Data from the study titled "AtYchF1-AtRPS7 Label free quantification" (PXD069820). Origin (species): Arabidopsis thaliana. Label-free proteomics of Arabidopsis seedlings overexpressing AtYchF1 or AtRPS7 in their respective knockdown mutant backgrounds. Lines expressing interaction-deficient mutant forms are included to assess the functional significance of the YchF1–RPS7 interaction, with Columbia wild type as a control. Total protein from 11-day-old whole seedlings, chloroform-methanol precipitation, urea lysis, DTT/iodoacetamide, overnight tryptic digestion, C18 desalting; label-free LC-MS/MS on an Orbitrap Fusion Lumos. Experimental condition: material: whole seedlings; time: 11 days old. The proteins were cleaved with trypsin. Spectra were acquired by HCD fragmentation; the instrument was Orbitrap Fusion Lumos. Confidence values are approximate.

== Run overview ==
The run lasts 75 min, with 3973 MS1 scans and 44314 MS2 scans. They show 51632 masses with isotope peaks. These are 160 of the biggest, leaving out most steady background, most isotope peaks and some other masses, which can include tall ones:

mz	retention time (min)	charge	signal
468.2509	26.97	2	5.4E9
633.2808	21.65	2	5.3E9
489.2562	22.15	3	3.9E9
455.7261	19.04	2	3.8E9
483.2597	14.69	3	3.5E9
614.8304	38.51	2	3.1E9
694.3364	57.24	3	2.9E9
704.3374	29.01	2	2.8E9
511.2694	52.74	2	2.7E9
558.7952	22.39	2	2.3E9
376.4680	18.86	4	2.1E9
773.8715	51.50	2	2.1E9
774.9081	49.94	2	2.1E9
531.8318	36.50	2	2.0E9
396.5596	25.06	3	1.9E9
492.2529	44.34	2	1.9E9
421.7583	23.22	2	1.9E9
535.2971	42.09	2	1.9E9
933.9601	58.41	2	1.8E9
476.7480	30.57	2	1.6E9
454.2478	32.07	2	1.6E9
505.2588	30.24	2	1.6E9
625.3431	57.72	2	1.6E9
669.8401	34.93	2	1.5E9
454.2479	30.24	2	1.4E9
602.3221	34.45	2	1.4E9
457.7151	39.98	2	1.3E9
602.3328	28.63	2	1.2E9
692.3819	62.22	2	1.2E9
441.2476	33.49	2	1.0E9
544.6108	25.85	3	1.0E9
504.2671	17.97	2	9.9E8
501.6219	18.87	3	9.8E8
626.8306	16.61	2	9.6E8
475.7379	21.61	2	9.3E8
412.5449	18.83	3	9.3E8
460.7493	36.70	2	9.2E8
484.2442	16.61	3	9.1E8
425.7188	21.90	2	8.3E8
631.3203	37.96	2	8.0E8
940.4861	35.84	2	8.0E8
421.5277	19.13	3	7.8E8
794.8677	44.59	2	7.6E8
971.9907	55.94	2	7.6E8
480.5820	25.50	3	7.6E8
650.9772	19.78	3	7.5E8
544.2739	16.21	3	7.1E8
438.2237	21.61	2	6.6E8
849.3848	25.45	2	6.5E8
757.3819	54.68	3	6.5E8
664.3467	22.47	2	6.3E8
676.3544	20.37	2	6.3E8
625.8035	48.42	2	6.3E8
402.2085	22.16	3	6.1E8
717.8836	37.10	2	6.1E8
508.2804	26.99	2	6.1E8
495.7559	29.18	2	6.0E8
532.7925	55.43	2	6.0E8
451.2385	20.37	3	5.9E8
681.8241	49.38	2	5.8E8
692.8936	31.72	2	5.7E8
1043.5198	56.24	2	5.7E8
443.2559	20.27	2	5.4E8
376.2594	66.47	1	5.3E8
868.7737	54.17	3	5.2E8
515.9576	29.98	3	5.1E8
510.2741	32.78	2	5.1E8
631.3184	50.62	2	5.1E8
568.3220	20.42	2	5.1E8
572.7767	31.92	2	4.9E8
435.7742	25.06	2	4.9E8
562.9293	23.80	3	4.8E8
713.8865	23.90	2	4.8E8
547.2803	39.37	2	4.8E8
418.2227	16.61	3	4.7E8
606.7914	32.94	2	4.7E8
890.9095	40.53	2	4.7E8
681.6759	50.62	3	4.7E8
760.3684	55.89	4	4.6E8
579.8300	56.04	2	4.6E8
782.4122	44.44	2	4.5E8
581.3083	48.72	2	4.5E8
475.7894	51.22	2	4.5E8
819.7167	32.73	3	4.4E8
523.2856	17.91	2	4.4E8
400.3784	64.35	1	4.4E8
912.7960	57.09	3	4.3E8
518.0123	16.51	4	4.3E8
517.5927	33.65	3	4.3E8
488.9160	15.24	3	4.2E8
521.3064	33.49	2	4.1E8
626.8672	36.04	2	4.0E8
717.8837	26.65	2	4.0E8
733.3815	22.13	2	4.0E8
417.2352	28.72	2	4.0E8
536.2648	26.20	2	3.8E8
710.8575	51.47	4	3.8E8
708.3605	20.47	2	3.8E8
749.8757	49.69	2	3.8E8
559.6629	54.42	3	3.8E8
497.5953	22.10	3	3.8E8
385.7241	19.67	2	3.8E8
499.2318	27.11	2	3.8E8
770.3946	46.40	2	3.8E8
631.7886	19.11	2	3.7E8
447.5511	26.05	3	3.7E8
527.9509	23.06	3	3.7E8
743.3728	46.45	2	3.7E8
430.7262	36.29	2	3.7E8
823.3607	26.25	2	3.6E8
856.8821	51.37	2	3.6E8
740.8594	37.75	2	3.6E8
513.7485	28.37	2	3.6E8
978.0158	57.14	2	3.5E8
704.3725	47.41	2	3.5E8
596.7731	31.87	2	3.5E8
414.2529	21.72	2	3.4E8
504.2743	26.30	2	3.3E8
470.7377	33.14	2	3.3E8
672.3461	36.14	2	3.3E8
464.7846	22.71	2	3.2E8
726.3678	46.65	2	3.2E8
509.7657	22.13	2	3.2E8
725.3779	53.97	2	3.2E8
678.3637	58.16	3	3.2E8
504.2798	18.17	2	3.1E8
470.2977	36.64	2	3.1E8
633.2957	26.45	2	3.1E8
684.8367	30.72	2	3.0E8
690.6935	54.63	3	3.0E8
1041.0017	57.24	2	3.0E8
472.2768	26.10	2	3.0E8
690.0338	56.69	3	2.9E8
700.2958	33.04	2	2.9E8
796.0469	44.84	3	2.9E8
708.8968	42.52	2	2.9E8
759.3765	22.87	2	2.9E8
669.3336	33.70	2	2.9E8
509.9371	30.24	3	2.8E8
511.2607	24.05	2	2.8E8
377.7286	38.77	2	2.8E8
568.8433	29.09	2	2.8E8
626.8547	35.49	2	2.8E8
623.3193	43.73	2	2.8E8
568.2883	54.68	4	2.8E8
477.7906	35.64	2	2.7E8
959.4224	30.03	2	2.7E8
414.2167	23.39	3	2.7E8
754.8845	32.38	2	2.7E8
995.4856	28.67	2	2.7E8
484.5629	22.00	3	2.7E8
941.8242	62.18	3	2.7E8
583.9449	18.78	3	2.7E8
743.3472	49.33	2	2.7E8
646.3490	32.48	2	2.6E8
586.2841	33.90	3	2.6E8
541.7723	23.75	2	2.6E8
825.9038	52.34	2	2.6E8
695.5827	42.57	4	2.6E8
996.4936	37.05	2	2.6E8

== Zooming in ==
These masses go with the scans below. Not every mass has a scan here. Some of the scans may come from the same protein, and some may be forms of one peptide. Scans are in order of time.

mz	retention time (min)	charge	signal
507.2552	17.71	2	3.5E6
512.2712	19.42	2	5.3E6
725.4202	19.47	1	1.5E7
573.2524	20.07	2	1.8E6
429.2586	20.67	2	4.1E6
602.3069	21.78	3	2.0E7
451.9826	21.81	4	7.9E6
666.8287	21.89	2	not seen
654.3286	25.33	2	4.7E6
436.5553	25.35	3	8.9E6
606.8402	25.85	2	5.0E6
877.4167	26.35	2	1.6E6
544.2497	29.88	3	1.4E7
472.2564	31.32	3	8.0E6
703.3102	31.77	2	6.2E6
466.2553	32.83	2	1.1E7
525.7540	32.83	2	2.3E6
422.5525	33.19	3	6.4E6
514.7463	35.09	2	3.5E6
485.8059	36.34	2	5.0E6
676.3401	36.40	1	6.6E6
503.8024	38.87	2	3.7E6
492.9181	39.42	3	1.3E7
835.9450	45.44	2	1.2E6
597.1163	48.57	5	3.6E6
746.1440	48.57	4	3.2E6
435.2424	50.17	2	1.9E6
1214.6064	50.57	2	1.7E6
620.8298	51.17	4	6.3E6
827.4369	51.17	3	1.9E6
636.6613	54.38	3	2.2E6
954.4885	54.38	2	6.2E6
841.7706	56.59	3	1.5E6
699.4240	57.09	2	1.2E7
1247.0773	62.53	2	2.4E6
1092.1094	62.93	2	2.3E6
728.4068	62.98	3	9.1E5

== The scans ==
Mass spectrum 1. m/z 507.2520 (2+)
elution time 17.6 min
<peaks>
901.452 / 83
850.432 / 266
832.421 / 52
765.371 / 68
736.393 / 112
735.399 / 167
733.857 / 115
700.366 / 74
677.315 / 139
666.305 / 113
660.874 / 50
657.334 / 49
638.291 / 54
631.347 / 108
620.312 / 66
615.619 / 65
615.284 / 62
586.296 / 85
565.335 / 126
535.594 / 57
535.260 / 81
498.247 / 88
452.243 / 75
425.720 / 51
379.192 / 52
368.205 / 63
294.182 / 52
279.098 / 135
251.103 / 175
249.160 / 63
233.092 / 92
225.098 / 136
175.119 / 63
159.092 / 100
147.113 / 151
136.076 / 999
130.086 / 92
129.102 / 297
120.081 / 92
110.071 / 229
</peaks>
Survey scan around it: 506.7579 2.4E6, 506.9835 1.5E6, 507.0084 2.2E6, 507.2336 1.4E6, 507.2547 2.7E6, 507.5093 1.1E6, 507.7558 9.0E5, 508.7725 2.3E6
Leading candidate: unidentified

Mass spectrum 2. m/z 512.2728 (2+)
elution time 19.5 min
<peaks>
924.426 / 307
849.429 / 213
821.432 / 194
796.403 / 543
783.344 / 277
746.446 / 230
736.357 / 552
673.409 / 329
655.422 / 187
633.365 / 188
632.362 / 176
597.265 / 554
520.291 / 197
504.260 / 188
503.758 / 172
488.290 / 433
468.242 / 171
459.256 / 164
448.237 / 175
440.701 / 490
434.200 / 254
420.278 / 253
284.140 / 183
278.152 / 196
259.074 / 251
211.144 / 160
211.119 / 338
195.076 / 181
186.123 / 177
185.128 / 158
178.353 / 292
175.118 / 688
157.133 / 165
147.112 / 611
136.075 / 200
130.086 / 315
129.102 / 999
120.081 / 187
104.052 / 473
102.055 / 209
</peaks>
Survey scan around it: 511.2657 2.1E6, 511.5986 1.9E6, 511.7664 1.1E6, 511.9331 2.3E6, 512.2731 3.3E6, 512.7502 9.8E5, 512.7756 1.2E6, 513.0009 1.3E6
Leading candidate: ARFETMIR (very high, 99%)
Source protein: Coproporphyrinogen-III oxidase 1, chloroplastic (CPX1, Q9LR75)
Interpreted peaks: 102.055 immonium E; 104.052 immonium M; 120.081 immonium F; 175.118 y1; 211.119 b2-NH3; 468.242 y7-NH3(2+); 503.758 precursor-NH3(2+); 504.260 b4; 520.291 y4; 796.403 y6; 821.432 a7; 849.429 b7

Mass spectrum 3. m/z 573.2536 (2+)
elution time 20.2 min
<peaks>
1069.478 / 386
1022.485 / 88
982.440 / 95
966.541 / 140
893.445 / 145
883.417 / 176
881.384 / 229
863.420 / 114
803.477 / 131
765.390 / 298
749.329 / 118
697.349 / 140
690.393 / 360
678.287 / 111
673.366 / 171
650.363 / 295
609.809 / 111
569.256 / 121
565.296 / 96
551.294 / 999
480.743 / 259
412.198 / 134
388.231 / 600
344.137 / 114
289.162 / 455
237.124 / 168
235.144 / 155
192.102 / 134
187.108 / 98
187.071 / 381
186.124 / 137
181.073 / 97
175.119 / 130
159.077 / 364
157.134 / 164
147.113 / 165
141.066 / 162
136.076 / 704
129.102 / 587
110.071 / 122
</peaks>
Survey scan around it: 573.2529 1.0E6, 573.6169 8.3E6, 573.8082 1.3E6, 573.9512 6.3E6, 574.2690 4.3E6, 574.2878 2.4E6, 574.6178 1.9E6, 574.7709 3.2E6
Leading candidate: YTGSLDC(+57.02)AMK (moderate, 70%); else another sequence or form (very low, 30%)
Source protein: Mitochondrial dicarboxylate/tricarboxylate transporter DTC (DTC, Q9C5M0), if the peptide is right
Interpreted peaks: 129.102 y1-H2O; 136.076 immonium Y; 147.113 y1; 237.124 a2; 881.384 y8; 982.440 y9

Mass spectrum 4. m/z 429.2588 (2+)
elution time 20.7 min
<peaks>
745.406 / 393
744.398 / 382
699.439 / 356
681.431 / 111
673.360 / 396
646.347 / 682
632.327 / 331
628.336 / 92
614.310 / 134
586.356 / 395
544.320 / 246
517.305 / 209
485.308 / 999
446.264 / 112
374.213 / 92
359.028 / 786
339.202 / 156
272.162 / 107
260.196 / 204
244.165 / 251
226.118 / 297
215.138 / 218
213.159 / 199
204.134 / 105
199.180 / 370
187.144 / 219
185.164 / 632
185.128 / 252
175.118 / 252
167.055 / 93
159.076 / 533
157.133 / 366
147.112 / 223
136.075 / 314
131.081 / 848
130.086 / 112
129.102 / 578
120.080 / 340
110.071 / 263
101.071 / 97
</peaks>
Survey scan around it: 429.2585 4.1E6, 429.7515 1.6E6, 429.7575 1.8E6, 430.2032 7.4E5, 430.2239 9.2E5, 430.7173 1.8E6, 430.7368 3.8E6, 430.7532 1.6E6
Leading candidate: LTGTGPAIK (very high, 99%)
Source protein: Late embryogenesis abundant (LEA) hydroxyproline-rich glycoprotein family (At5g22200, Q9C568)
Interpreted peaks: 129.102 y1-H2O; 130.086 y1-NH3; 147.112 y1; 187.144 a2; 215.138 b2; 226.118 int(GPA); 244.165 a3; 260.196 y2; 272.162 b3; 339.202 int(GPAI); 485.308 y5; 586.356 y6

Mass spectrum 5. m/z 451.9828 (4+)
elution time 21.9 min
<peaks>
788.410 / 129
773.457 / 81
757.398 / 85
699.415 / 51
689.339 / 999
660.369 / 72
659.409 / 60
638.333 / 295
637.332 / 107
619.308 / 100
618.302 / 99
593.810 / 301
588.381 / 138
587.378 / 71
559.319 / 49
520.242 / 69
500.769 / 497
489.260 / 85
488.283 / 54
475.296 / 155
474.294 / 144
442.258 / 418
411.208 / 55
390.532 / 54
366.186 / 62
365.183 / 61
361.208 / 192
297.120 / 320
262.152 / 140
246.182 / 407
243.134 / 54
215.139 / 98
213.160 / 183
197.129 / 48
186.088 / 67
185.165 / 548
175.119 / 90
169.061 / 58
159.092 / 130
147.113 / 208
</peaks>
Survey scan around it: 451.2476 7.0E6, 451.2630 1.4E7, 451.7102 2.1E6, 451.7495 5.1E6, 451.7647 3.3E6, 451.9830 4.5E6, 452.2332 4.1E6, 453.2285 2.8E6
Leading candidate: FKEDVWSRPGGGGGISR (high, 90%)
Source protein: Coproporphyrinogen-III oxidase 1, chloroplastic (CPX1, Q9LR75) (or a close relative)
Interpreted peaks: 159.092 immonium W; 175.119 y1; 262.152 y2; 500.769 y11(2+); 520.242 b4; 593.810 y12(2+); 619.308 b5; 757.398 y9

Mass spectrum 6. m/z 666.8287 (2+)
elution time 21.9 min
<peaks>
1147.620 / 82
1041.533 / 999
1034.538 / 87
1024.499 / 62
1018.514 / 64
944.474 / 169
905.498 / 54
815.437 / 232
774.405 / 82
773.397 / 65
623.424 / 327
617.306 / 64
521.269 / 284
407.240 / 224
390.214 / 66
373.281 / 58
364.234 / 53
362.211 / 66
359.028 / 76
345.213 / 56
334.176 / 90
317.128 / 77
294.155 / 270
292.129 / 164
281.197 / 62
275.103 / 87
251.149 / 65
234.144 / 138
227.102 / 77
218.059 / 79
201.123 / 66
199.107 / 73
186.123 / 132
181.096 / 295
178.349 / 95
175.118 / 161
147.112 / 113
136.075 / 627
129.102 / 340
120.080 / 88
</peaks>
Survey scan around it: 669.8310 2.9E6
Leading candidate: YQPEGNENIIR (high, 90%)
Source protein: Probable inactive receptor kinase At3g02880 (At3g02880, Q9M8T0)
Interpreted peaks: 136.075 immonium Y; 175.118 y1; 199.107 int(PE-CO); 227.102 int(PE); 275.103 b2-NH3; 292.129 b2; 521.269 y9(2+); 815.437 y7; 944.474 y8; 1024.499 y9-NH3; 1041.533 y9

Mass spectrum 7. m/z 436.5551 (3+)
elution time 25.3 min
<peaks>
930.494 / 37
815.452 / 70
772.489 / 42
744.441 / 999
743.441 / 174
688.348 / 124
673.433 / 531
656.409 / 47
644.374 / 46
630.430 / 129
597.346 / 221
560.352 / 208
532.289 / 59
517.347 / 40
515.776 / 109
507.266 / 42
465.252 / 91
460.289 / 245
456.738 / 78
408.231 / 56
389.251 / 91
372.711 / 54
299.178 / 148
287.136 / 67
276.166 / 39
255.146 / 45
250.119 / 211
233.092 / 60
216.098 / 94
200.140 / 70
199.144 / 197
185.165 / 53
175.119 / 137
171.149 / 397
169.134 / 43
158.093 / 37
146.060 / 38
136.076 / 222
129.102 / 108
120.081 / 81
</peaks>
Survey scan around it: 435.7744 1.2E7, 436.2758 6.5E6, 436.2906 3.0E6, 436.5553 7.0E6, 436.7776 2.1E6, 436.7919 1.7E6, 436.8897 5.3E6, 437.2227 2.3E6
Leading candidate: NYTNAFHALTR (very high, 99%)
Source protein: Mitochondrial dicarboxylate/tricarboxylate transporter DTC (DTC, Q9C5M0)
Interpreted peaks: 120.081 immonium F; 136.076 immonium Y; 158.093 y1-NH3; 175.119 y1; 250.119 a2; 276.166 y2; 287.136 int(TNA); 299.178 y5(2+); 372.711 y6(2+); 389.251 y3; 408.231 y7(2+); 456.738 y8-NH3(2+); 460.289 y4; 465.252 y8(2+); 507.266 y9-NH3(2+); 515.776 y9(2+); 597.346 y5; 815.452 y7

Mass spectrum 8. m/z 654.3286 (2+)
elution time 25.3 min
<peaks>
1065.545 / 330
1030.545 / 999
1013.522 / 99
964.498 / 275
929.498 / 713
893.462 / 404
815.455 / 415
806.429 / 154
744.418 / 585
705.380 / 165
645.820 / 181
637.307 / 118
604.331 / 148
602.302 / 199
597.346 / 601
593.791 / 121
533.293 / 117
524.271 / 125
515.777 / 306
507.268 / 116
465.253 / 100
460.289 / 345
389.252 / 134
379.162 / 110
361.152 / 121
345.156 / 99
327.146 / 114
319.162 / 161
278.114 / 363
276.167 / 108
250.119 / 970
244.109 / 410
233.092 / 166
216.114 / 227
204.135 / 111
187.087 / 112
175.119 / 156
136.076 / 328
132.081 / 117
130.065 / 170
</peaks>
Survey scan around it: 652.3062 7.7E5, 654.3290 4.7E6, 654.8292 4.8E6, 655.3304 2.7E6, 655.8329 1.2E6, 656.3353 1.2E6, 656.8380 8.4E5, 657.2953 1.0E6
The same neutral mass as scan 7, in a different charge state and at about the same time. The peaks in common include that scan's y1, y2, y3, y4, y5, y7, y8(2+) and y9(2+).
Leading candidate: NYTNAFHALTR (very high, 99%)
Source protein: Mitochondrial dicarboxylate/tricarboxylate transporter DTC (DTC, Q9C5M0)
Interpreted peaks: 136.076 immonium Y; 175.119 y1; 250.119 a2; 276.167 y2; 278.114 b2; 361.152 b3-H2O; 379.162 b3; 389.252 y3; 460.289 y4; 465.253 y8(2+); 507.268 y9-NH3(2+); 515.777 y9(2+); 597.346 y5; 645.820 precursor-NH3(2+); 744.418 y6; 815.455 y7; 929.498 y8; 1013.522 y9-NH3; 1030.545 y9
Probable co-eluting peptide: GWTASTTATIDGK, charge 2, m/z 654.83; its peaks: 204.135 y2; 244.109 b2; 319.162 y3; 345.156 b3; 533.293 y5; 604.331 y6; 705.380 y7; 806.429 y8; 893.462 y9; 964.498 y10; 1065.545 y11

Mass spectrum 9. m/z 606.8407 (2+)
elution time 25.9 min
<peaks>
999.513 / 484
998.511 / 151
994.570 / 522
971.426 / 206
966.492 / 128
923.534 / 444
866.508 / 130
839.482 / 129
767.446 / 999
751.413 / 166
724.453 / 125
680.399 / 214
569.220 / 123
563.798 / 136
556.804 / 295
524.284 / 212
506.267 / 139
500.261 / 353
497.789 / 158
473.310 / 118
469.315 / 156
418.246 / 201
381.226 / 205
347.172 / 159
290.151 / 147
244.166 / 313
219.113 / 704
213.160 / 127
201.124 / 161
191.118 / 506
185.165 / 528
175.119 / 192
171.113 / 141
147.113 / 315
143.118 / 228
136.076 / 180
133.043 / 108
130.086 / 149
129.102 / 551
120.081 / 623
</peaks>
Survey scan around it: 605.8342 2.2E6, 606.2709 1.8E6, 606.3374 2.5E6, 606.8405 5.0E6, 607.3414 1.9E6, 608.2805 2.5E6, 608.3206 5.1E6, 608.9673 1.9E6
Leading candidate: FAAGVSSVLHPK (very high, 99%)
Source protein: Coproporphyrinogen-III oxidase 1, chloroplastic (CPX1, Q9LR75)
Interpreted peaks: 120.081 immonium F; 129.102 y1-H2O; 130.086 y1-NH3; 147.113 y1; 185.165 int(VL-CO); 191.118 a2; 213.160 int(VL); 219.113 b2; 244.166 y2; 290.151 b3; 347.172 b4; 381.226 y3; 497.789 y10(2+); 767.446 y7; 866.508 y8; 923.534 y9; 994.570 y10

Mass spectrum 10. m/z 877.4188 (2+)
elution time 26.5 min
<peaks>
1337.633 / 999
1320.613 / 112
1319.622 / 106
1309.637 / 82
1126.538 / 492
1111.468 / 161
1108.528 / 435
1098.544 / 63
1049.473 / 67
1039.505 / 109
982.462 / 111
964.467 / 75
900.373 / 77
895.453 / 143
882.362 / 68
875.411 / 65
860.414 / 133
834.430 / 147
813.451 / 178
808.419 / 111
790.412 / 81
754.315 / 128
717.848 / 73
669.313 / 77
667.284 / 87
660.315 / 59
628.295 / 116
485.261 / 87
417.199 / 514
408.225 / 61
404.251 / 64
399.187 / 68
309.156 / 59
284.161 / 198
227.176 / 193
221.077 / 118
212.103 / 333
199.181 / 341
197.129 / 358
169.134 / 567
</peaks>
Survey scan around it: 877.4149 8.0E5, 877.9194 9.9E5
Leading candidate: LIEEVSHSSGSPNPVSD (very high, 99%)
Source protein: Probable inactive receptor kinase At3g02880 (At3g02880, Q9M8T0)
Interpreted peaks: 169.134 int(PV-CO); 197.129 int(PV); 199.181 a2; 212.103 int(PN); 221.077 y2; 227.176 b2; 284.161 int(PVS); 309.156 int(PNP); 399.187 y4-H2O; 408.225 int(PNPV); 417.199 y4; 485.261 b4; 628.295 y6; 660.315 b13-H2O(2+); 717.848 b14(2+); 790.412 b7-H2O; 808.419 b7; 895.453 b8; 964.467 b9-H2O; 1039.505 b10; 1098.544 a11; 1108.528 b11-H2O; 1126.538 b11; 1309.637 a13; 1319.622 b13-H2O; 1320.613 b13-NH3; 1337.633 b13

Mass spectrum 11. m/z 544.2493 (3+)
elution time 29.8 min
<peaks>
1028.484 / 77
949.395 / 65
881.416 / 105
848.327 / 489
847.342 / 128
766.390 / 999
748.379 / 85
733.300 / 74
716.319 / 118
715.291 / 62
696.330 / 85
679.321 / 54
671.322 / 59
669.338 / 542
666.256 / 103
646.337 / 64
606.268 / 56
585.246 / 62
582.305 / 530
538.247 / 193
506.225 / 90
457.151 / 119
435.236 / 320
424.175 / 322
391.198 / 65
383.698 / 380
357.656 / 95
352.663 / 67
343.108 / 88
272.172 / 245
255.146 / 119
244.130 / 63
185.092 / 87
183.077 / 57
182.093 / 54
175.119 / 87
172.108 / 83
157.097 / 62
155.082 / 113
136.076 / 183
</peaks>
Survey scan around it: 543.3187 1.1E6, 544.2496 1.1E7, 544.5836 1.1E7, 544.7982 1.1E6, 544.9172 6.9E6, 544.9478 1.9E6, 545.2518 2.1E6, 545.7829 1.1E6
Leading candidate: QAC(+57.02)DKFDPSFYPR (very high, 99%)
Source protein: Coproporphyrinogen-III oxidase 1, chloroplastic (CPX1, Q9LR75)
Interpreted peaks: 136.076 immonium Y; 157.097 int(PS-CO); 172.108 a2; 175.119 y1; 182.093 b2-H2O; 183.077 b2-NH3; 185.092 int(PS); 244.130 int(DK); 255.146 y2-NH3; 272.172 y2; 343.108 b3-NH3; 383.698 y6(2+); 391.198 int(DKF); 424.175 b7-H2O(2+); 435.236 y3; 457.151 b4-H2O; 506.225 int(DKFD); 538.247 precursor-H2O(3+); 582.305 y4; 585.246 b5-H2O; 669.338 y5; 716.319 y11(2+); 733.300 b6-NH3; 748.379 y6-H2O; 766.390 y6; 847.342 b7-H2O; 848.327 b7-NH3; 881.416 y7; 1028.484 y8

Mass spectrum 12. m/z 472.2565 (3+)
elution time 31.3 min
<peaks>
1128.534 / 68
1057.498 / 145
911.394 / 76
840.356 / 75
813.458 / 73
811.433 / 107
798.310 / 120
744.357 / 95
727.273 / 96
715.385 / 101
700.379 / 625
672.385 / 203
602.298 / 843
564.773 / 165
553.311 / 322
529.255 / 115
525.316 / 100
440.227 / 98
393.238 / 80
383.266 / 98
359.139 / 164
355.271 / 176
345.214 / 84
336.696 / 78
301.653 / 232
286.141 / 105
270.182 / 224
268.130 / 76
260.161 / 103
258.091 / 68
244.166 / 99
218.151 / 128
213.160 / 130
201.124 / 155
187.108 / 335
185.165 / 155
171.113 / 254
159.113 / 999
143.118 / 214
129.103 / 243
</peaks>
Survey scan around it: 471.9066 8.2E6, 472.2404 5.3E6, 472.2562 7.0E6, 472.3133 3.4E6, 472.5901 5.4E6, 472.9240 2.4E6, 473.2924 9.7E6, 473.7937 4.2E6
Leading candidate: GREPLFLPC(+57.02)TPK (very high, 99%)
Source protein: Bifunctional protein FolD 2 (FOLD2, Q9LHH7)
Interpreted peaks: 129.103 y1-H2O; 244.166 y2; 301.653 y5(2+); 345.214 y3; 359.139 int(PC(+57.02)T); 440.227 b4; 525.316 a5; 553.311 b5; 602.298 y5; 672.385 a6; 700.379 b6; 715.385 y6; 813.458 b7

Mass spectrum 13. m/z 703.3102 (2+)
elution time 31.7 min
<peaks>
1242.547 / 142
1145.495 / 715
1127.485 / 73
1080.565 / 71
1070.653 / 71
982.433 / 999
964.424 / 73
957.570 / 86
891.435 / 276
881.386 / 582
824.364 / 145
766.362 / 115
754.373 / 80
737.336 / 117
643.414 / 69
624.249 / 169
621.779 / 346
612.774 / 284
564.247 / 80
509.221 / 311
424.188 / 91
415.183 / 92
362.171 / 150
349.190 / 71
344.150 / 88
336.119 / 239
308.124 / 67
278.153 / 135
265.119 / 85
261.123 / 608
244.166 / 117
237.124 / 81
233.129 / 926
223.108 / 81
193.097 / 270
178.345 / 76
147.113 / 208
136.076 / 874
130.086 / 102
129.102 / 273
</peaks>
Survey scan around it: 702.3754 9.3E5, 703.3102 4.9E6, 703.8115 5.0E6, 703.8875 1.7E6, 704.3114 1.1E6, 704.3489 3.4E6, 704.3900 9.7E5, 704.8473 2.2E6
Leading candidate: YPYTGSLDC(+57.02)AMK (very high, 99%)
Source protein: Mitochondrial dicarboxylate/tricarboxylate transporter DTC (DTC, Q9C5M0)
Interpreted peaks: 129.102 y1-H2O; 130.086 y1-NH3; 136.076 immonium Y; 147.113 y1; 233.129 a2; 237.124 int(YT-CO); 261.123 b2; 265.119 int(YT); 278.153 y2; 349.190 y3; 362.171 int(PYT); 424.188 b3; 509.221 y4; 564.247 b5-H2O; 612.774 y11-H2O(2+); 621.779 y11(2+); 624.249 y5; 737.336 y6; 824.364 y7; 881.386 y8; 964.424 y9-H2O; 982.433 y9; 1127.485 y10-H2O; 1145.495 y10; 1242.547 y11

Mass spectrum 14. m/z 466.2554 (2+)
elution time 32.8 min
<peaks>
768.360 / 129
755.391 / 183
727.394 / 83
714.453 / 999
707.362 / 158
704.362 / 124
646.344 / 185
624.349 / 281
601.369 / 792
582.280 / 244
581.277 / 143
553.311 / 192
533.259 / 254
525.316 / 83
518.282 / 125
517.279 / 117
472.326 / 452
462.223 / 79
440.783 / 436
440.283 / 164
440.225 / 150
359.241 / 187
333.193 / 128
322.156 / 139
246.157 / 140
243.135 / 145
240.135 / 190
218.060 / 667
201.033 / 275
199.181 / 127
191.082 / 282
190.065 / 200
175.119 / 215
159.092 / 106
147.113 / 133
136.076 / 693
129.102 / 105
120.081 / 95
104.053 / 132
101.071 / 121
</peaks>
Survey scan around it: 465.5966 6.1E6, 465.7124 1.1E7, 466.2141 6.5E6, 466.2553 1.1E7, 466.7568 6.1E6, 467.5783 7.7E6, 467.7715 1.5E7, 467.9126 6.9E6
Leading candidate: GC(+57.02)LELLAR (very high, 99%)
Source protein: Bifunctional protein FolD 2 (FOLD2, Q9LHH7)
Interpreted peaks: 175.119 y1; 190.065 a2; 218.060 b2; 246.157 y2; 359.241 y3; 472.326 y4; 601.369 y5; 714.453 y6

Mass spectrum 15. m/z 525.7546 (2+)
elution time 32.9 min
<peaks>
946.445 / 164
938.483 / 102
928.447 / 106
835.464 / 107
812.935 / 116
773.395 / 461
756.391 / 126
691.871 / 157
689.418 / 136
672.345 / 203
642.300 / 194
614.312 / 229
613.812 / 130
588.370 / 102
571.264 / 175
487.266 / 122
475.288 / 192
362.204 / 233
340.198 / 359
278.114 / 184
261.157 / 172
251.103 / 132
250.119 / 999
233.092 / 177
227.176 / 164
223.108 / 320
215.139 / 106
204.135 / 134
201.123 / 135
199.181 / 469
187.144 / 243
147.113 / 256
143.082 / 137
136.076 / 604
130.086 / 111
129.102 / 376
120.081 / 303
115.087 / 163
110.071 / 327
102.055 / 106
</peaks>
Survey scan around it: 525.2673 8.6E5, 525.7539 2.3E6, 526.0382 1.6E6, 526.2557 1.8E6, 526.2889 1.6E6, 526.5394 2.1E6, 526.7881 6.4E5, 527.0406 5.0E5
Relative to scan 8, this peptide measures about 257.15 Da lighter. Recurring here: that scan's b2. Moved by the same mass: scan 8's y5 to 340.198 (y3 here), y6 to 487.266 (y4 here), y8 to 672.345 (y6 here), y9 to 773.395 (y7 here).
Leading candidate: NYTNAFHAL (very high, 98%)
Source protein: Mitochondrial dicarboxylate/tricarboxylate transporter DTC (DTC, Q9C5M0)
Interpreted peaks: 110.071 immonium H; 120.081 immonium F; 136.076 immonium Y; 250.119 a2; 278.114 b2; 340.198 y3; 487.266 y4; 672.345 y6; 773.395 y7

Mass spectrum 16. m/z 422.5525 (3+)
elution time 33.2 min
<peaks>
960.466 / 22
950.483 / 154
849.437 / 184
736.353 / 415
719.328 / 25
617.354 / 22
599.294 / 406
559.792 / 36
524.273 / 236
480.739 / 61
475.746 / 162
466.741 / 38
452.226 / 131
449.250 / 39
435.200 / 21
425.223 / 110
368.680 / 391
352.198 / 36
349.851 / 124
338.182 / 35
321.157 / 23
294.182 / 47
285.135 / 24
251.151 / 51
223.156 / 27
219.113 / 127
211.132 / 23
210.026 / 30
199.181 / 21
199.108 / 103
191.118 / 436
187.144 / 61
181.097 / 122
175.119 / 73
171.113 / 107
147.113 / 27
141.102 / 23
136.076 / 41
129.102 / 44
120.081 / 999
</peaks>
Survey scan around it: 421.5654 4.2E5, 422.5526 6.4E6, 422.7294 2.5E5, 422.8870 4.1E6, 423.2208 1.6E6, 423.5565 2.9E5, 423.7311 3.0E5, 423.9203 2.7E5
Leading candidate: FAPTLHFNYR (very high, 99%)
Source protein: Coproporphyrinogen-III oxidase 1, chloroplastic (CPX1, Q9LR75) (or a close relative)
Interpreted peaks: 120.081 immonium F; 136.076 immonium Y; 171.113 int(PT-CO); 175.119 y1; 181.097 int(PT-H2O); 191.118 a2; 199.108 int(PT); 219.113 b2; 223.156 int(LH-CO); 251.151 int(LH); 285.135 int(HF); 321.157 y2-NH3; 338.182 y2; 349.851 y8(3+); 352.198 int(TLH); 368.680 y5(2+); 425.223 y6(2+); 435.200 y3-NH3; 449.250 int(PTLH); 452.226 y3; 466.741 y7-H2O(2+); 475.746 y7(2+); 524.273 y8(2+); 559.792 y9(2+); 599.294 y4; 719.328 y5-NH3; 736.353 y5; 849.437 y6; 950.483 y7

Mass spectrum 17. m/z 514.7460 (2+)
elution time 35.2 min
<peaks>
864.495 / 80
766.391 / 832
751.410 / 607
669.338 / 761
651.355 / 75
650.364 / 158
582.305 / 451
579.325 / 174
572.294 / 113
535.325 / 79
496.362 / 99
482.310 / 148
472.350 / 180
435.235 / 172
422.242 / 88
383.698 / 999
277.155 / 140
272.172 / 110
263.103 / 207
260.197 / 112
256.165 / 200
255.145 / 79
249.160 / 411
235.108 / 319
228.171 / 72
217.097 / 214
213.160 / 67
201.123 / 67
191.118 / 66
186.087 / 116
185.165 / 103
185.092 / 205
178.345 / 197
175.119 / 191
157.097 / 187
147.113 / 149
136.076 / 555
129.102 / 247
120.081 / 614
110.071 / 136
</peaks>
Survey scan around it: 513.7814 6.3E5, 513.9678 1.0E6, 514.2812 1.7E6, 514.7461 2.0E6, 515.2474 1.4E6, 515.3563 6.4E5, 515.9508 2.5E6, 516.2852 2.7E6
Compared with scan 11, this peptide measures about 602.25 Da lighter. Recurring here: that scan's y1, y2, y3, y4, y5, y6 and y6(2+).
Leading candidate: FDPSFYPR (very high, 99%)
Source protein: Coproporphyrinogen-III oxidase 1, chloroplastic (CPX1, Q9LR75)
Interpreted peaks: 120.081 immonium F; 136.076 immonium Y; 157.097 int(PS-CO); 175.119 y1; 185.092 int(PS); 235.108 a2; 255.145 y2-NH3; 263.103 b2; 272.172 y2; 383.698 y6(2+); 435.235 y3; 582.305 y4; 669.338 y5; 766.391 y6
Probable co-eluting peptide: YLTASAVFR, charge 2, m/z 514.28; its peaks: 277.155 b2; 579.325 y5; 650.364 y6; 751.410 y7; 864.495 y8

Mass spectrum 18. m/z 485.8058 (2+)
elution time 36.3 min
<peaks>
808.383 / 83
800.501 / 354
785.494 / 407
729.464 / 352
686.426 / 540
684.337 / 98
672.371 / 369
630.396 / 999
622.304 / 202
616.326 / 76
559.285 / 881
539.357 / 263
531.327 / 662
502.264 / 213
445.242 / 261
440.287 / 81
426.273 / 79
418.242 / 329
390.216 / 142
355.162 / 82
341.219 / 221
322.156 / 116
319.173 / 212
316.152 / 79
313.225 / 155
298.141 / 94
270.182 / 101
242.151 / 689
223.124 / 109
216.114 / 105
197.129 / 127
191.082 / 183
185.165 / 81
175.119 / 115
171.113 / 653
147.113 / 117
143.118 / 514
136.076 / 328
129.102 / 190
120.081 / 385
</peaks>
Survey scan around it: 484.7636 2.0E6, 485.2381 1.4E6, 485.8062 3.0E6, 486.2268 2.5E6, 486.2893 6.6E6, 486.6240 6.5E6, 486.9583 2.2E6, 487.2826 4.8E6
Leading candidate: GLAVVIVGSR (very high, 99%)
Source protein: Bifunctional protein FolD 2 (FOLD2, Q9LHH7)
Interpreted peaks: 143.118 a2; 171.113 b2; 175.119 y1; 242.151 b3; 270.182 int(AVV); 313.225 a4; 319.173 y3; 341.219 b4; 418.242 y4; 440.287 b5; 531.327 y5; 630.396 y6; 729.464 y7; 800.501 y8

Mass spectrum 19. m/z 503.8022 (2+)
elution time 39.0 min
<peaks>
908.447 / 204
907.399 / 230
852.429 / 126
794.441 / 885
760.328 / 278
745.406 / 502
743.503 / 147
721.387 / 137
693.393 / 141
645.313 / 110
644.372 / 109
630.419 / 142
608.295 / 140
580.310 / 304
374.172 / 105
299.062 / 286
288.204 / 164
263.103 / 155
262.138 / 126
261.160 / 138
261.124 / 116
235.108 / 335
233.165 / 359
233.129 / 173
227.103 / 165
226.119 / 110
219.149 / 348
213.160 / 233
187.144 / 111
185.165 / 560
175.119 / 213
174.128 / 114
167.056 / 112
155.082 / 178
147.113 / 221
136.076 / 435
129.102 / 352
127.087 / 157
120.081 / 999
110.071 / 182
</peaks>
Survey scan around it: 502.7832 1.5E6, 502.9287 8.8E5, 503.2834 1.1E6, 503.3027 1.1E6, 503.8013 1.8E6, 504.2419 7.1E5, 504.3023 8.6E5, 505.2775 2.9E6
Leading candidate: LVTLYLER (very high, 99%)
Source protein: Probable inactive receptor kinase At3g02880 (At3g02880, Q9M8T0)
Interpreted peaks: 136.076 immonium Y; 175.119 y1; 185.165 a2; 213.160 b2; 580.310 y4; 693.393 y5; 794.441 y6

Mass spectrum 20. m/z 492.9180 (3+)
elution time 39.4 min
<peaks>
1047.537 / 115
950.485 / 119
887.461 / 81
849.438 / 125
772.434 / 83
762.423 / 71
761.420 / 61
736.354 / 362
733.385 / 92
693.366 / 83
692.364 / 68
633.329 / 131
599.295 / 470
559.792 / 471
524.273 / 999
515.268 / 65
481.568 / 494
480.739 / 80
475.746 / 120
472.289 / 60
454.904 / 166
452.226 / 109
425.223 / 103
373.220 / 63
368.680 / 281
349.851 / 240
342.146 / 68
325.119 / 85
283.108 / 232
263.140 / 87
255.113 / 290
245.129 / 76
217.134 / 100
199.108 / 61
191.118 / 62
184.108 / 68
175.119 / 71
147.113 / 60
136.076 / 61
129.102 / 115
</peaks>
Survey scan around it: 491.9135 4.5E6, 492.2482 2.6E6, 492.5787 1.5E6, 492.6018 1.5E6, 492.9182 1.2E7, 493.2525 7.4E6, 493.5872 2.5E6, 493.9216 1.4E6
Against scan 16, the neutral mass is about 211.10 Da heavier. The peaks in common include that scan's y5, y5(2+), y6, y6(2+), y7, y7(2+), y8(2+) and y9(2+).
Leading candidate: NPFAPTLHFNYR (very high, 99%)
Source protein: Coproporphyrinogen-III oxidase 1, chloroplastic (CPX1, Q9LR75) (or a close relative)
Interpreted peaks: 136.076 immonium Y; 175.119 y1; 184.108 a2; 199.108 int(PT); 217.134 int(PF-CO); 245.129 int(PF); 342.146 b3-NH3; 368.680 y5(2+); 425.223 y6(2+); 452.226 y3; 454.904 y11(3+); 475.746 y7(2+); 515.268 y8-H2O(2+); 524.273 y8(2+); 559.792 y9(2+); 599.295 y4; 633.329 y10(2+); 736.354 y5; 849.438 y6; 950.485 y7; 1047.537 y8

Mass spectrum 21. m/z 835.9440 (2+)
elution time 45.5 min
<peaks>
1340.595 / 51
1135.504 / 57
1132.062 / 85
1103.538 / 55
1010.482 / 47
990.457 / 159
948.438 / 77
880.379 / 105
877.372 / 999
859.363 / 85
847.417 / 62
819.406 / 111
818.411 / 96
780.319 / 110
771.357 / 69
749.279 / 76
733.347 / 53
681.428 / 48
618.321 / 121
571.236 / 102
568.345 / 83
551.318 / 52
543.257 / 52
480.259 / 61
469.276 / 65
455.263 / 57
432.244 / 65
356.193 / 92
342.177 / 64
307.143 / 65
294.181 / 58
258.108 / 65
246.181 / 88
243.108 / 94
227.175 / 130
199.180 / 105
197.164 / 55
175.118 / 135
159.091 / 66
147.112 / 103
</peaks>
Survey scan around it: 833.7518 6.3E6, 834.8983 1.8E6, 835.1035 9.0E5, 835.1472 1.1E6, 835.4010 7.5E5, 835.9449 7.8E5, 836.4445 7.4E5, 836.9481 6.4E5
Leading candidate: LIVNQLLPPSSSDC(+57.02)K (very high, 99%)
Source protein: ATPase GET3B (GET3B, A1L4Y1)
Interpreted peaks: 147.112 y1; 199.180 a2; 227.175 b2; 243.108 int(NQ); 307.143 y2; 342.177 int(VNQ); 356.193 int(NQL); 455.263 int(IVNQ); 469.276 int(NQLL); 551.318 b5-NH3; 568.345 b5; 571.236 int(PPSSSD); 681.428 b6; 780.319 y7; 859.363 y8-H2O; 877.372 y8; 990.457 y9; 1103.538 y10

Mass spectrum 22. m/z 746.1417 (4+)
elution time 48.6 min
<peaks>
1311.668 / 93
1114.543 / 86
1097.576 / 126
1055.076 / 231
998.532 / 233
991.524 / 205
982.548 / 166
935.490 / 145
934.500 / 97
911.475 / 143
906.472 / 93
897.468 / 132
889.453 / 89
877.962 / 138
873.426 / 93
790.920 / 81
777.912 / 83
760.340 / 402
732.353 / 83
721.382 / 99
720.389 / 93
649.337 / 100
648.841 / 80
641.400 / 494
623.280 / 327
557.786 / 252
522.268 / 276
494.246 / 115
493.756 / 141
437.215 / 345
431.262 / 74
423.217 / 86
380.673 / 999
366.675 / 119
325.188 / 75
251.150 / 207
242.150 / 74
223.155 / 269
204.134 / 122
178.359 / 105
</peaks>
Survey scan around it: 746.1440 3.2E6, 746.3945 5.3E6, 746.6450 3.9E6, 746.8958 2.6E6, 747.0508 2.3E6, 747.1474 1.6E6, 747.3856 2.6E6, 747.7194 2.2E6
Leading candidate: HINEEHILGAISIDKDVDGFHPLNIGK (very high, 99%)
Source protein: Bifunctional protein FolD 2 (FOLD2, Q9LHH7)
Interpreted peaks: 204.134 y2; 223.155 a2; 242.150 int(LGA); 251.150 b2; 325.188 int(PLN); 380.673 b6(2+); 431.262 y4; 437.215 b7(2+); 493.756 b8(2+); 522.268 b9(2+); 557.786 b10(2+); 623.280 b5; 641.400 y6; 648.841 b12-H2O(2+); 649.337 b12-NH3(2+); 720.389 y13(2+); 760.340 b6; 873.426 b7; 877.962 y16(2+); 934.500 y17(2+); 982.548 y9; 998.532 y19(2+); 1055.076 y20(2+); 1097.576 y10; 1311.668 y12

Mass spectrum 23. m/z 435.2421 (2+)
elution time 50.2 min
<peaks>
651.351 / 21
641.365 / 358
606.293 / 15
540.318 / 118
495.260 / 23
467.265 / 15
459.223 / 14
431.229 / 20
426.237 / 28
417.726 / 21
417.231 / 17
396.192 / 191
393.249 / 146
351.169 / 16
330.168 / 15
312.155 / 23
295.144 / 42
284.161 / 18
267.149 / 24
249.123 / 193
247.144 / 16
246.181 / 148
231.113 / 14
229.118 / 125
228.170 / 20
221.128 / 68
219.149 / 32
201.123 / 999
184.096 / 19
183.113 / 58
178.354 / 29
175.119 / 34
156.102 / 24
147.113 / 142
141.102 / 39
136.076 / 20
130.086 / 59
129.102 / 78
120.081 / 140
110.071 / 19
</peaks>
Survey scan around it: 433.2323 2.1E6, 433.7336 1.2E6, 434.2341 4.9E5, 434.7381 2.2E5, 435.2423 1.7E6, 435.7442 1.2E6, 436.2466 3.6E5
Leading candidate: DLTFFVK (high, 90%)
Source protein: Probable inactive receptor kinase At3g02880 (At3g02880, Q9M8T0) (or a close relative)
Interpreted peaks: 120.081 immonium F; 129.102 y1-H2O; 130.086 y1-NH3; 147.113 y1; 201.123 a2; 219.149 int(FV-CO); 221.128 int(TF-CO); 228.170 y2-H2O; 229.118 b2; 231.113 int(TF-H2O); 246.181 y2; 247.144 int(FV); 249.123 int(TF); 267.149 int(FF-CO); 295.144 int(FF); 312.155 b3-H2O; 330.168 b3; 393.249 y3; 396.192 int(TFF); 426.237 precursor-H2O(2+); 459.223 b4-H2O; 495.260 int(TFFV); 540.318 y4; 606.293 b5-H2O; 641.365 y5

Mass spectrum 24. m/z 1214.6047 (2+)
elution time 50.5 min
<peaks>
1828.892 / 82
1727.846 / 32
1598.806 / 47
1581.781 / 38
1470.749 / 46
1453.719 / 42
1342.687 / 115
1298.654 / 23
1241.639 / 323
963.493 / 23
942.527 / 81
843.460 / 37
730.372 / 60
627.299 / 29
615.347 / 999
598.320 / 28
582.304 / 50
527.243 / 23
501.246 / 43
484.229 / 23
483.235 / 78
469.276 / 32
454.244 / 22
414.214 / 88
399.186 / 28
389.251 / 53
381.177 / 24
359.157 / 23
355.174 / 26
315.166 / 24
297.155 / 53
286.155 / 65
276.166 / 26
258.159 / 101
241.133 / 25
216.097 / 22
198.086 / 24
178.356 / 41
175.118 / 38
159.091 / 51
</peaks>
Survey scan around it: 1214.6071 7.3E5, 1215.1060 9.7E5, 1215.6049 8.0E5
Leading candidate: WVQSVTEQQTPSDVLDPELTR (very high, 99%)
Source protein: Probable inactive receptor kinase At3g02880 (At3g02880, Q9M8T0)
Interpreted peaks: 159.091 immonium W; 175.118 y1; 198.086 int(QS-H2O); 216.097 int(QS); 258.159 a2; 276.166 y2; 286.155 b2; 297.155 int(VQS-H2O); 315.166 int(VQS); 359.157 int(TEQ); 389.251 y3; 399.186 int(PSDV); 414.214 b3; 483.235 b4-H2O; 501.246 b4; 582.304 b5-H2O; 598.320 y5-NH3; 615.347 y5; 627.299 int(PSDVLD); 730.372 y6; 843.460 y7; 942.527 y8; 1241.639 y11; 1342.687 y12; 1453.719 y13-NH3; 1470.749 y13; 1581.781 y14-NH3; 1598.806 y14; 1727.846 y15; 1828.892 y16

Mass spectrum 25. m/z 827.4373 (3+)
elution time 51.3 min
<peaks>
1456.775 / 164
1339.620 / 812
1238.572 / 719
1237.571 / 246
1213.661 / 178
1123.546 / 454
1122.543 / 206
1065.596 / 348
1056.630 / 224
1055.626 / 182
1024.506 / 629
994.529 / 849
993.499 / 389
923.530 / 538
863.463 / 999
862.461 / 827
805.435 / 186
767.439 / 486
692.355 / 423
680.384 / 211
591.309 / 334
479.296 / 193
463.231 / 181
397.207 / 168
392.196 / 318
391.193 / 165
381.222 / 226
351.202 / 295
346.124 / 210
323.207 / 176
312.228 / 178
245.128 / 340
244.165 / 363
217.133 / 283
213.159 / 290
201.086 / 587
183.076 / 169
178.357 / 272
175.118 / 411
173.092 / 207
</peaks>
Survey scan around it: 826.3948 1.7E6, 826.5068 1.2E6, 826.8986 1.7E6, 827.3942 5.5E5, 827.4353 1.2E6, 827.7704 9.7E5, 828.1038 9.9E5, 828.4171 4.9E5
Relative to scan 9, the neutral mass is about 1267.62 Da heavier. Shared peaks include scan 9's y2, y3, y7 and y9.
Leading candidate: GSASDQKPGPVPFFAAGVSSVLHPK (high, 90%)
Source protein: Coproporphyrinogen-III oxidase 1, chloroplastic (CPX1, Q9LR75)
Interpreted peaks: 244.165 y2; 351.202 int(PGPV); 381.222 y3; 392.196 int(PFF); 463.231 b10(2+); 680.384 y13(2+); 767.439 y7; 923.530 y9; 1024.506 b11; 1065.596 y11; 1456.775 y14
Probable co-eluting peptide: EALTDEMGLTSLTDR, charge 2, m/z 826.39; its peaks: 175.118 y1; 201.086 b2; 391.193 y3; 591.309 y5; 692.355 y6; 805.435 y7; 862.461 y8; 993.499 y9; 1122.543 y10; 1237.571 y11

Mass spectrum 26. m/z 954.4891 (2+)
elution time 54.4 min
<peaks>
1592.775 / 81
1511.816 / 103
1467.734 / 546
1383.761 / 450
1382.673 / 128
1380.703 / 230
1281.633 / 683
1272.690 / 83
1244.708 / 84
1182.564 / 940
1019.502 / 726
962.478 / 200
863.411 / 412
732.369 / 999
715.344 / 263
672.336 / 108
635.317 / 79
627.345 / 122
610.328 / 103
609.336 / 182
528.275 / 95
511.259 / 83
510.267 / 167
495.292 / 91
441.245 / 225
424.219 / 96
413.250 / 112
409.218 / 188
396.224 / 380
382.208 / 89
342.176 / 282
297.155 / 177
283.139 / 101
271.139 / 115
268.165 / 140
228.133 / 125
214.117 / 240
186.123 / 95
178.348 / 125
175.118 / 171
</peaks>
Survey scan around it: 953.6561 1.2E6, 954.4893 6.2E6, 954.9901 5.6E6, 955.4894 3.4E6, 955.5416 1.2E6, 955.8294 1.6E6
Leading candidate: AGVNVSVVYGVMPPEAYR (very high, 99%)
Source protein: Coproporphyrinogen-III oxidase 1, chloroplastic (CPX1, Q9LR75)
Interpreted peaks: 175.118 y1; 186.123 int(VN-CO); 214.117 int(VN); 228.133 b3; 271.139 int(GVN); 342.176 b4; 409.218 y3; 413.250 a5; 424.219 b5-NH3; 441.245 b5; 510.267 b6-H2O; 511.259 b6-NH3; 528.275 b6; 609.336 b7-H2O; 610.328 b7-NH3; 627.345 b7; 635.317 y5; 715.344 y6-NH3; 732.369 y6; 863.411 y7; 962.478 y8; 1019.502 y9; 1182.564 y10; 1281.633 y11; 1380.703 y12; 1467.734 y13

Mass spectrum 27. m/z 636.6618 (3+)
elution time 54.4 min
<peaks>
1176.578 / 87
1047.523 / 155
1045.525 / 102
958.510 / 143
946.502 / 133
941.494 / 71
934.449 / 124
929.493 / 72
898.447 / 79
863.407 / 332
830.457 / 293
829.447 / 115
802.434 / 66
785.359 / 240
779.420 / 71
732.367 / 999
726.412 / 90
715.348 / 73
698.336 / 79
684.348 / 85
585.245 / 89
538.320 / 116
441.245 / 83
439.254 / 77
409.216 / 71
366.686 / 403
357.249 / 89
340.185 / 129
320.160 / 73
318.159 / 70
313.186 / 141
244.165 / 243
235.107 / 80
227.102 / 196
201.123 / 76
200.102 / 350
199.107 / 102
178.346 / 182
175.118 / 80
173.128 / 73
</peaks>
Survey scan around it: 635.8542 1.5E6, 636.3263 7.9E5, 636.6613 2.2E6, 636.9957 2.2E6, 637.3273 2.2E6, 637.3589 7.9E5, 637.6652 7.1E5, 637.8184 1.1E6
Same neutral mass as scan 26, in a different charge state and at about the same time. Recurring here: that scan's b5, y1, y3, y6 and y7.
Leading candidate: AGVNVSVVYGVMPPEAYR (high, 90%)
Source protein: Coproporphyrinogen-III oxidase 1, chloroplastic (CPX1, Q9LR75)
Interpreted peaks: 175.118 y1; 313.186 int(VNV); 318.159 y5(2+); 320.160 int(VYG); 366.686 y6(2+); 409.216 y3; 441.245 b5; 715.348 y6-NH3; 726.412 b8; 732.367 y6; 863.407 y7; 946.502 b10

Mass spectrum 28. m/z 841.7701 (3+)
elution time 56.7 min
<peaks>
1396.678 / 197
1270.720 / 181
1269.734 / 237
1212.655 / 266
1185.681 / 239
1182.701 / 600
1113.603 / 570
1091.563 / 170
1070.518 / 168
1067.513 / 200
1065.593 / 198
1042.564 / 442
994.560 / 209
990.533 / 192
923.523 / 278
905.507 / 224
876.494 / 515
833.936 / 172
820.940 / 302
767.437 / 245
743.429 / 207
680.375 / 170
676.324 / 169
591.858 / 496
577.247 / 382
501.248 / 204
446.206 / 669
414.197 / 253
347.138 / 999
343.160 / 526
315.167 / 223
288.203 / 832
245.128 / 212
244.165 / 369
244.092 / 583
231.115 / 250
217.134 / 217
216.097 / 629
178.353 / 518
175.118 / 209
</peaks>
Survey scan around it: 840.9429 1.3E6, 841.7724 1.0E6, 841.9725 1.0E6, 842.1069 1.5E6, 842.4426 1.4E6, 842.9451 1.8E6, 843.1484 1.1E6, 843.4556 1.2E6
Leading candidate: unidentified

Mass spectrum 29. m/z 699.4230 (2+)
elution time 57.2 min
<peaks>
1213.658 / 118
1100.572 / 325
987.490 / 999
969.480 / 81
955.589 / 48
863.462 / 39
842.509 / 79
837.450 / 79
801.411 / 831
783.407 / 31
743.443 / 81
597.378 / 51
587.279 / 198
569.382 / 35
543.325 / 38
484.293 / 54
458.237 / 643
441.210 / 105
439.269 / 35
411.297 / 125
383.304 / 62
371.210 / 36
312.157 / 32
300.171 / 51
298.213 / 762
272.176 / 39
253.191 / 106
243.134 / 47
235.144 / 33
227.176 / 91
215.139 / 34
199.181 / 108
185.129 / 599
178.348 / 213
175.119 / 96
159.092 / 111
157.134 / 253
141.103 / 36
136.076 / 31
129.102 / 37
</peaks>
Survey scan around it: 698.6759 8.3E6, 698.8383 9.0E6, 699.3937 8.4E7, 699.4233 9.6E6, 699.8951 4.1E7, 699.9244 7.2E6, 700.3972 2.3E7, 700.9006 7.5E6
Leading candidate: IESILVSLPLSAR (high, 90%)
Source protein: Coproporphyrinogen-III oxidase 1, chloroplastic (CPX1, Q9LR75)
Interpreted peaks: 175.119 y1; 215.139 a2; 243.134 b2; 312.157 b3-H2O; 543.325 y5; 743.443 y7; 842.509 y8; 955.589 y9
Probable co-eluting peptide: AILLWTLEPGER, charge 2, m/z 699.39; its peaks: 185.129 b2; 298.213 b3; 411.297 b4; 458.237 y4; 587.279 y5; 597.378 b5; 801.411 y7; 987.490 y8; 1100.572 y9; 1213.658 y10

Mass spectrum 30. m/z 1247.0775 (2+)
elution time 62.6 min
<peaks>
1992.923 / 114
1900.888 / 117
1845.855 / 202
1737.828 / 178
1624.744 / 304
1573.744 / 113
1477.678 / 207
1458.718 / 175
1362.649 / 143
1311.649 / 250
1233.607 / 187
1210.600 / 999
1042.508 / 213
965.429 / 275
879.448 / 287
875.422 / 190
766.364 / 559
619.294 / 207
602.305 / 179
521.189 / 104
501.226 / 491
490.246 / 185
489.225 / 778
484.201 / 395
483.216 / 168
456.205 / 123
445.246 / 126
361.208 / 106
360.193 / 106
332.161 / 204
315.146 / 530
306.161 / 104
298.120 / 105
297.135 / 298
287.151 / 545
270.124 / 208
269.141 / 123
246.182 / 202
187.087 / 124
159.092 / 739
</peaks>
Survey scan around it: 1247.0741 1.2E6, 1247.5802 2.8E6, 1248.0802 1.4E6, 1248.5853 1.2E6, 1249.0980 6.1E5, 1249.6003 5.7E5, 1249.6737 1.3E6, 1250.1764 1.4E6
Leading candidate: QWWFGGGTDFTPAYIFEEDVK (very high, 99%)
Source protein: Coproporphyrinogen-III oxidase 1, chloroplastic (CPX1, Q9LR75) (or a close relative)
Interpreted peaks: 159.092 immonium W; 246.182 y2; 287.151 a2; 297.135 b2-H2O; 298.120 b2-NH3; 315.146 b2; 332.161 int(PAY); 361.208 y3; 445.246 int(PAYI); 483.216 b3-H2O; 484.201 b3-NH3; 490.246 y4; 501.226 b3; 521.189 int(FEED); 619.294 y5; 766.364 y6; 879.448 y7; 1042.508 y8; 1210.600 y10; 1311.649 y11; 1458.718 y12; 1573.744 y13; 1845.855 y17; 1992.923 y18
Probable co-eluting peptide: YFSPVYLFDEGSTISWIPC(+57.02)GR, charge 2, m/z 1247.59; its peaks: 489.225 y4; 602.305 y5; 875.422 y7; 1233.607 y11; 1362.649 y12; 1477.678 y13; 1624.744 y14; 1737.828 y15; 1900.888 y16

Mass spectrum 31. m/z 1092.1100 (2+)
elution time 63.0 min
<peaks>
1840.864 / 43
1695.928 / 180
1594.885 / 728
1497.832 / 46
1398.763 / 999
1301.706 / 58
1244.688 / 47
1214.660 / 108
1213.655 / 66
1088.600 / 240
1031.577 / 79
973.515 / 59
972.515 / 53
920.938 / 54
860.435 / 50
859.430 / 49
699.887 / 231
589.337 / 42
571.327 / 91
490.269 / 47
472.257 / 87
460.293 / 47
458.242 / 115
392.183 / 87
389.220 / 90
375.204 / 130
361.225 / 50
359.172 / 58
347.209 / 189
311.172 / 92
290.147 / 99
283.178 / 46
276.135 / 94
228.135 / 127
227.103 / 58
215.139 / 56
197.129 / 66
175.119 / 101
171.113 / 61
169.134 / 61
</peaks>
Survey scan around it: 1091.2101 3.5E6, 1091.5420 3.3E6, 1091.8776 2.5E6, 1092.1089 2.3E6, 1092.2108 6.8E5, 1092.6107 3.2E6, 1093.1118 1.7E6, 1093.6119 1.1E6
Leading candidate: VAGFITPVPGGVGPMTVAMLLR (very high, 99%)
Source protein: Bifunctional protein FolD 2 (FOLD2, Q9LHH7)
Interpreted peaks: 169.134 int(PV-CO); 171.113 b2; 175.119 y1; 197.129 int(PV); 215.139 int(IT); 228.135 b3; 276.135 int(AGF); 311.172 int(VPGG); 347.209 a4; 375.204 b4; 389.220 int(AGFI); 571.327 b6-H2O; 589.337 b6; 699.887 y14(2+); 1031.577 y9; 1088.600 y10; 1244.688 y12; 1301.706 y13; 1398.763 y14; 1497.832 y15; 1594.885 y16; 1695.928 y17

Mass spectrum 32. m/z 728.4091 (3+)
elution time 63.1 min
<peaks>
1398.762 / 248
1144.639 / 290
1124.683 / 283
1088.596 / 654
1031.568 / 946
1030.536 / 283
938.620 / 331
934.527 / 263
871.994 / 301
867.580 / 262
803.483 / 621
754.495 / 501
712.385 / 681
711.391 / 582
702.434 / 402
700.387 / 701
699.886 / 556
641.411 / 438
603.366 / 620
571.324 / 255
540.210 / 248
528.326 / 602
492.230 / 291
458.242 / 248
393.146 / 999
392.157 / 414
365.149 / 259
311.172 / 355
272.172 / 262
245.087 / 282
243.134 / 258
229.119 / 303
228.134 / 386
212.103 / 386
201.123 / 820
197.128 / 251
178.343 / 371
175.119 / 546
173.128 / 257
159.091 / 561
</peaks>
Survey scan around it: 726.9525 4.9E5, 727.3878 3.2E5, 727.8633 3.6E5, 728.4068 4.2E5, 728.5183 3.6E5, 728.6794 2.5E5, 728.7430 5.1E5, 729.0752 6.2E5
The same neutral mass as scan 31, in a different charge state and at about the same time. Recurring here: scan 31's b3, y1, y9, y10, y14 and y14(2+).
Leading candidate: VAGFITPVPGGVGPMTVAMLLR (high, 90%)
Source protein: Bifunctional protein FolD 2 (FOLD2, Q9LHH7)
Interpreted peaks: 175.119 y1; 212.103 int(PGG); 228.134 b3; 311.172 int(VPGG); 571.324 b6-H2O; 603.366 y5; 699.886 y14(2+); 700.387 y14(2+) 13C; 702.434 y6; 803.483 y7; 934.527 y8; 1031.568 y9; 1088.596 y10; 1398.762 y14

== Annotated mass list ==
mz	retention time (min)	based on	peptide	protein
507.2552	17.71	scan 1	unknown	-
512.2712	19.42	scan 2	ARFETMIR	CPX1
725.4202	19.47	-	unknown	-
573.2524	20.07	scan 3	YTGSLDC(+57.02)AMK (uncertain)	DTC, if the peptide is right
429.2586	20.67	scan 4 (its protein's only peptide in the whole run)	LTGTGPAIK	Late embryogenesis abundant (LEA) hydroxyproline-rich glycoprotein family (Q9C568) (rests on one peptide)
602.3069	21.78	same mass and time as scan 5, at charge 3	FKEDVWSRPGGGGGISR	CPX1 (or a close relative)
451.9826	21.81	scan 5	FKEDVWSRPGGGGGISR	CPX1 (or a close relative)
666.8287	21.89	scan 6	YQPEGNENIIR	At3g02880
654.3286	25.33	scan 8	NYTNAFHALTR	DTC
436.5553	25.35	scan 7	NYTNAFHALTR	DTC
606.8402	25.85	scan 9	FAAGVSSVLHPK	CPX1
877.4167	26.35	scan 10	LIEEVSHSSGSPNPVSD	At3g02880
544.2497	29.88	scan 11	QAC(+57.02)DKFDPSFYPR	CPX1
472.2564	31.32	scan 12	GREPLFLPC(+57.02)TPK	FOLD2
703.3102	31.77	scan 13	YPYTGSLDC(+57.02)AMK	DTC
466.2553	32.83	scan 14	GC(+57.02)LELLAR	FOLD2
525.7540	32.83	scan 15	NYTNAFHAL	DTC
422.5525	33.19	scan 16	FAPTLHFNYR	CPX1 (or a close relative)
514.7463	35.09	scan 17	FDPSFYPR	CPX1
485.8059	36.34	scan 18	GLAVVIVGSR	FOLD2
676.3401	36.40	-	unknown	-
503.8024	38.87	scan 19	LVTLYLER	At3g02880
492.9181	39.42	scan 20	NPFAPTLHFNYR	CPX1 (or a close relative)
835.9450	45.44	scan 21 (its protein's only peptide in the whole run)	LIVNQLLPPSSSDC(+57.02)K	GET3B (rests on one peptide)
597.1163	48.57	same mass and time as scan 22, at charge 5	HINEEHILGAISIDKDVDGFHPLNIGK	FOLD2
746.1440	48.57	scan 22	HINEEHILGAISIDKDVDGFHPLNIGK	FOLD2
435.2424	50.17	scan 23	DLTFFVK	At3g02880 (or a close relative)
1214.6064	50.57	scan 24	WVQSVTEQQTPSDVLDPELTR	At3g02880
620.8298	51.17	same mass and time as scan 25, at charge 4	GSASDQKPGPVPFFAAGVSSVLHPK	CPX1
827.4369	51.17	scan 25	GSASDQKPGPVPFFAAGVSSVLHPK	CPX1
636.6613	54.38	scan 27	AGVNVSVVYGVMPPEAYR	CPX1
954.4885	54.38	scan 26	AGVNVSVVYGVMPPEAYR	CPX1
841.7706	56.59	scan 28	unknown	-
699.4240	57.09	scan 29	IESILVSLPLSAR	CPX1
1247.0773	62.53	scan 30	QWWFGGGTDFTPAYIFEEDVK	CPX1 (or a close relative)
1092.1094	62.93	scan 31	VAGFITPVPGGVGPMTVAMLLR	FOLD2
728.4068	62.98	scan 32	VAGFITPVPGGVGPMTVAMLLR	FOLD2

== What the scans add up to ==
- Scans 2, 5, 9, 11, 16, 17, 20, 25, 26, 27, 29 and 30: 11 peptides of Coproporphyrinogen-III oxidase 1, chloroplastic (CPX1, Q9LR75). These scans cover residues 82-89, 108-124, 135-152, 156-192, 208-228, 236-248 and 347-359 of its 386 residues. 4 of the peptides could also come from a close relative.
- Scans 6, 10, 19, 23 and 24: 5 peptides of Probable inactive receptor kinase At3g02880 (At3g02880, Q9M8T0). These scans cover residues 164-171, 327-333, 555-586 and 611-627 of its 627 residues. 1 of the peptides could also come from a close relative.
- Scans 7, 8, 13 and 15: 3 peptides of Mitochondrial dicarboxylate/tricarboxylate transporter DTC (DTC, Q9C5M0). These scans cover residues 146-156 and 243-254 of its 298 residues. Scan 3 may belong here too.
- Scans 12, 14, 18, 22, 31 and 32: 5 peptides of Bifunctional protein FolD 2 (FOLD2, Q9LHH7). These scans cover residues 41-50, 110-136, 141-160 and 266-287 of its 299 residues.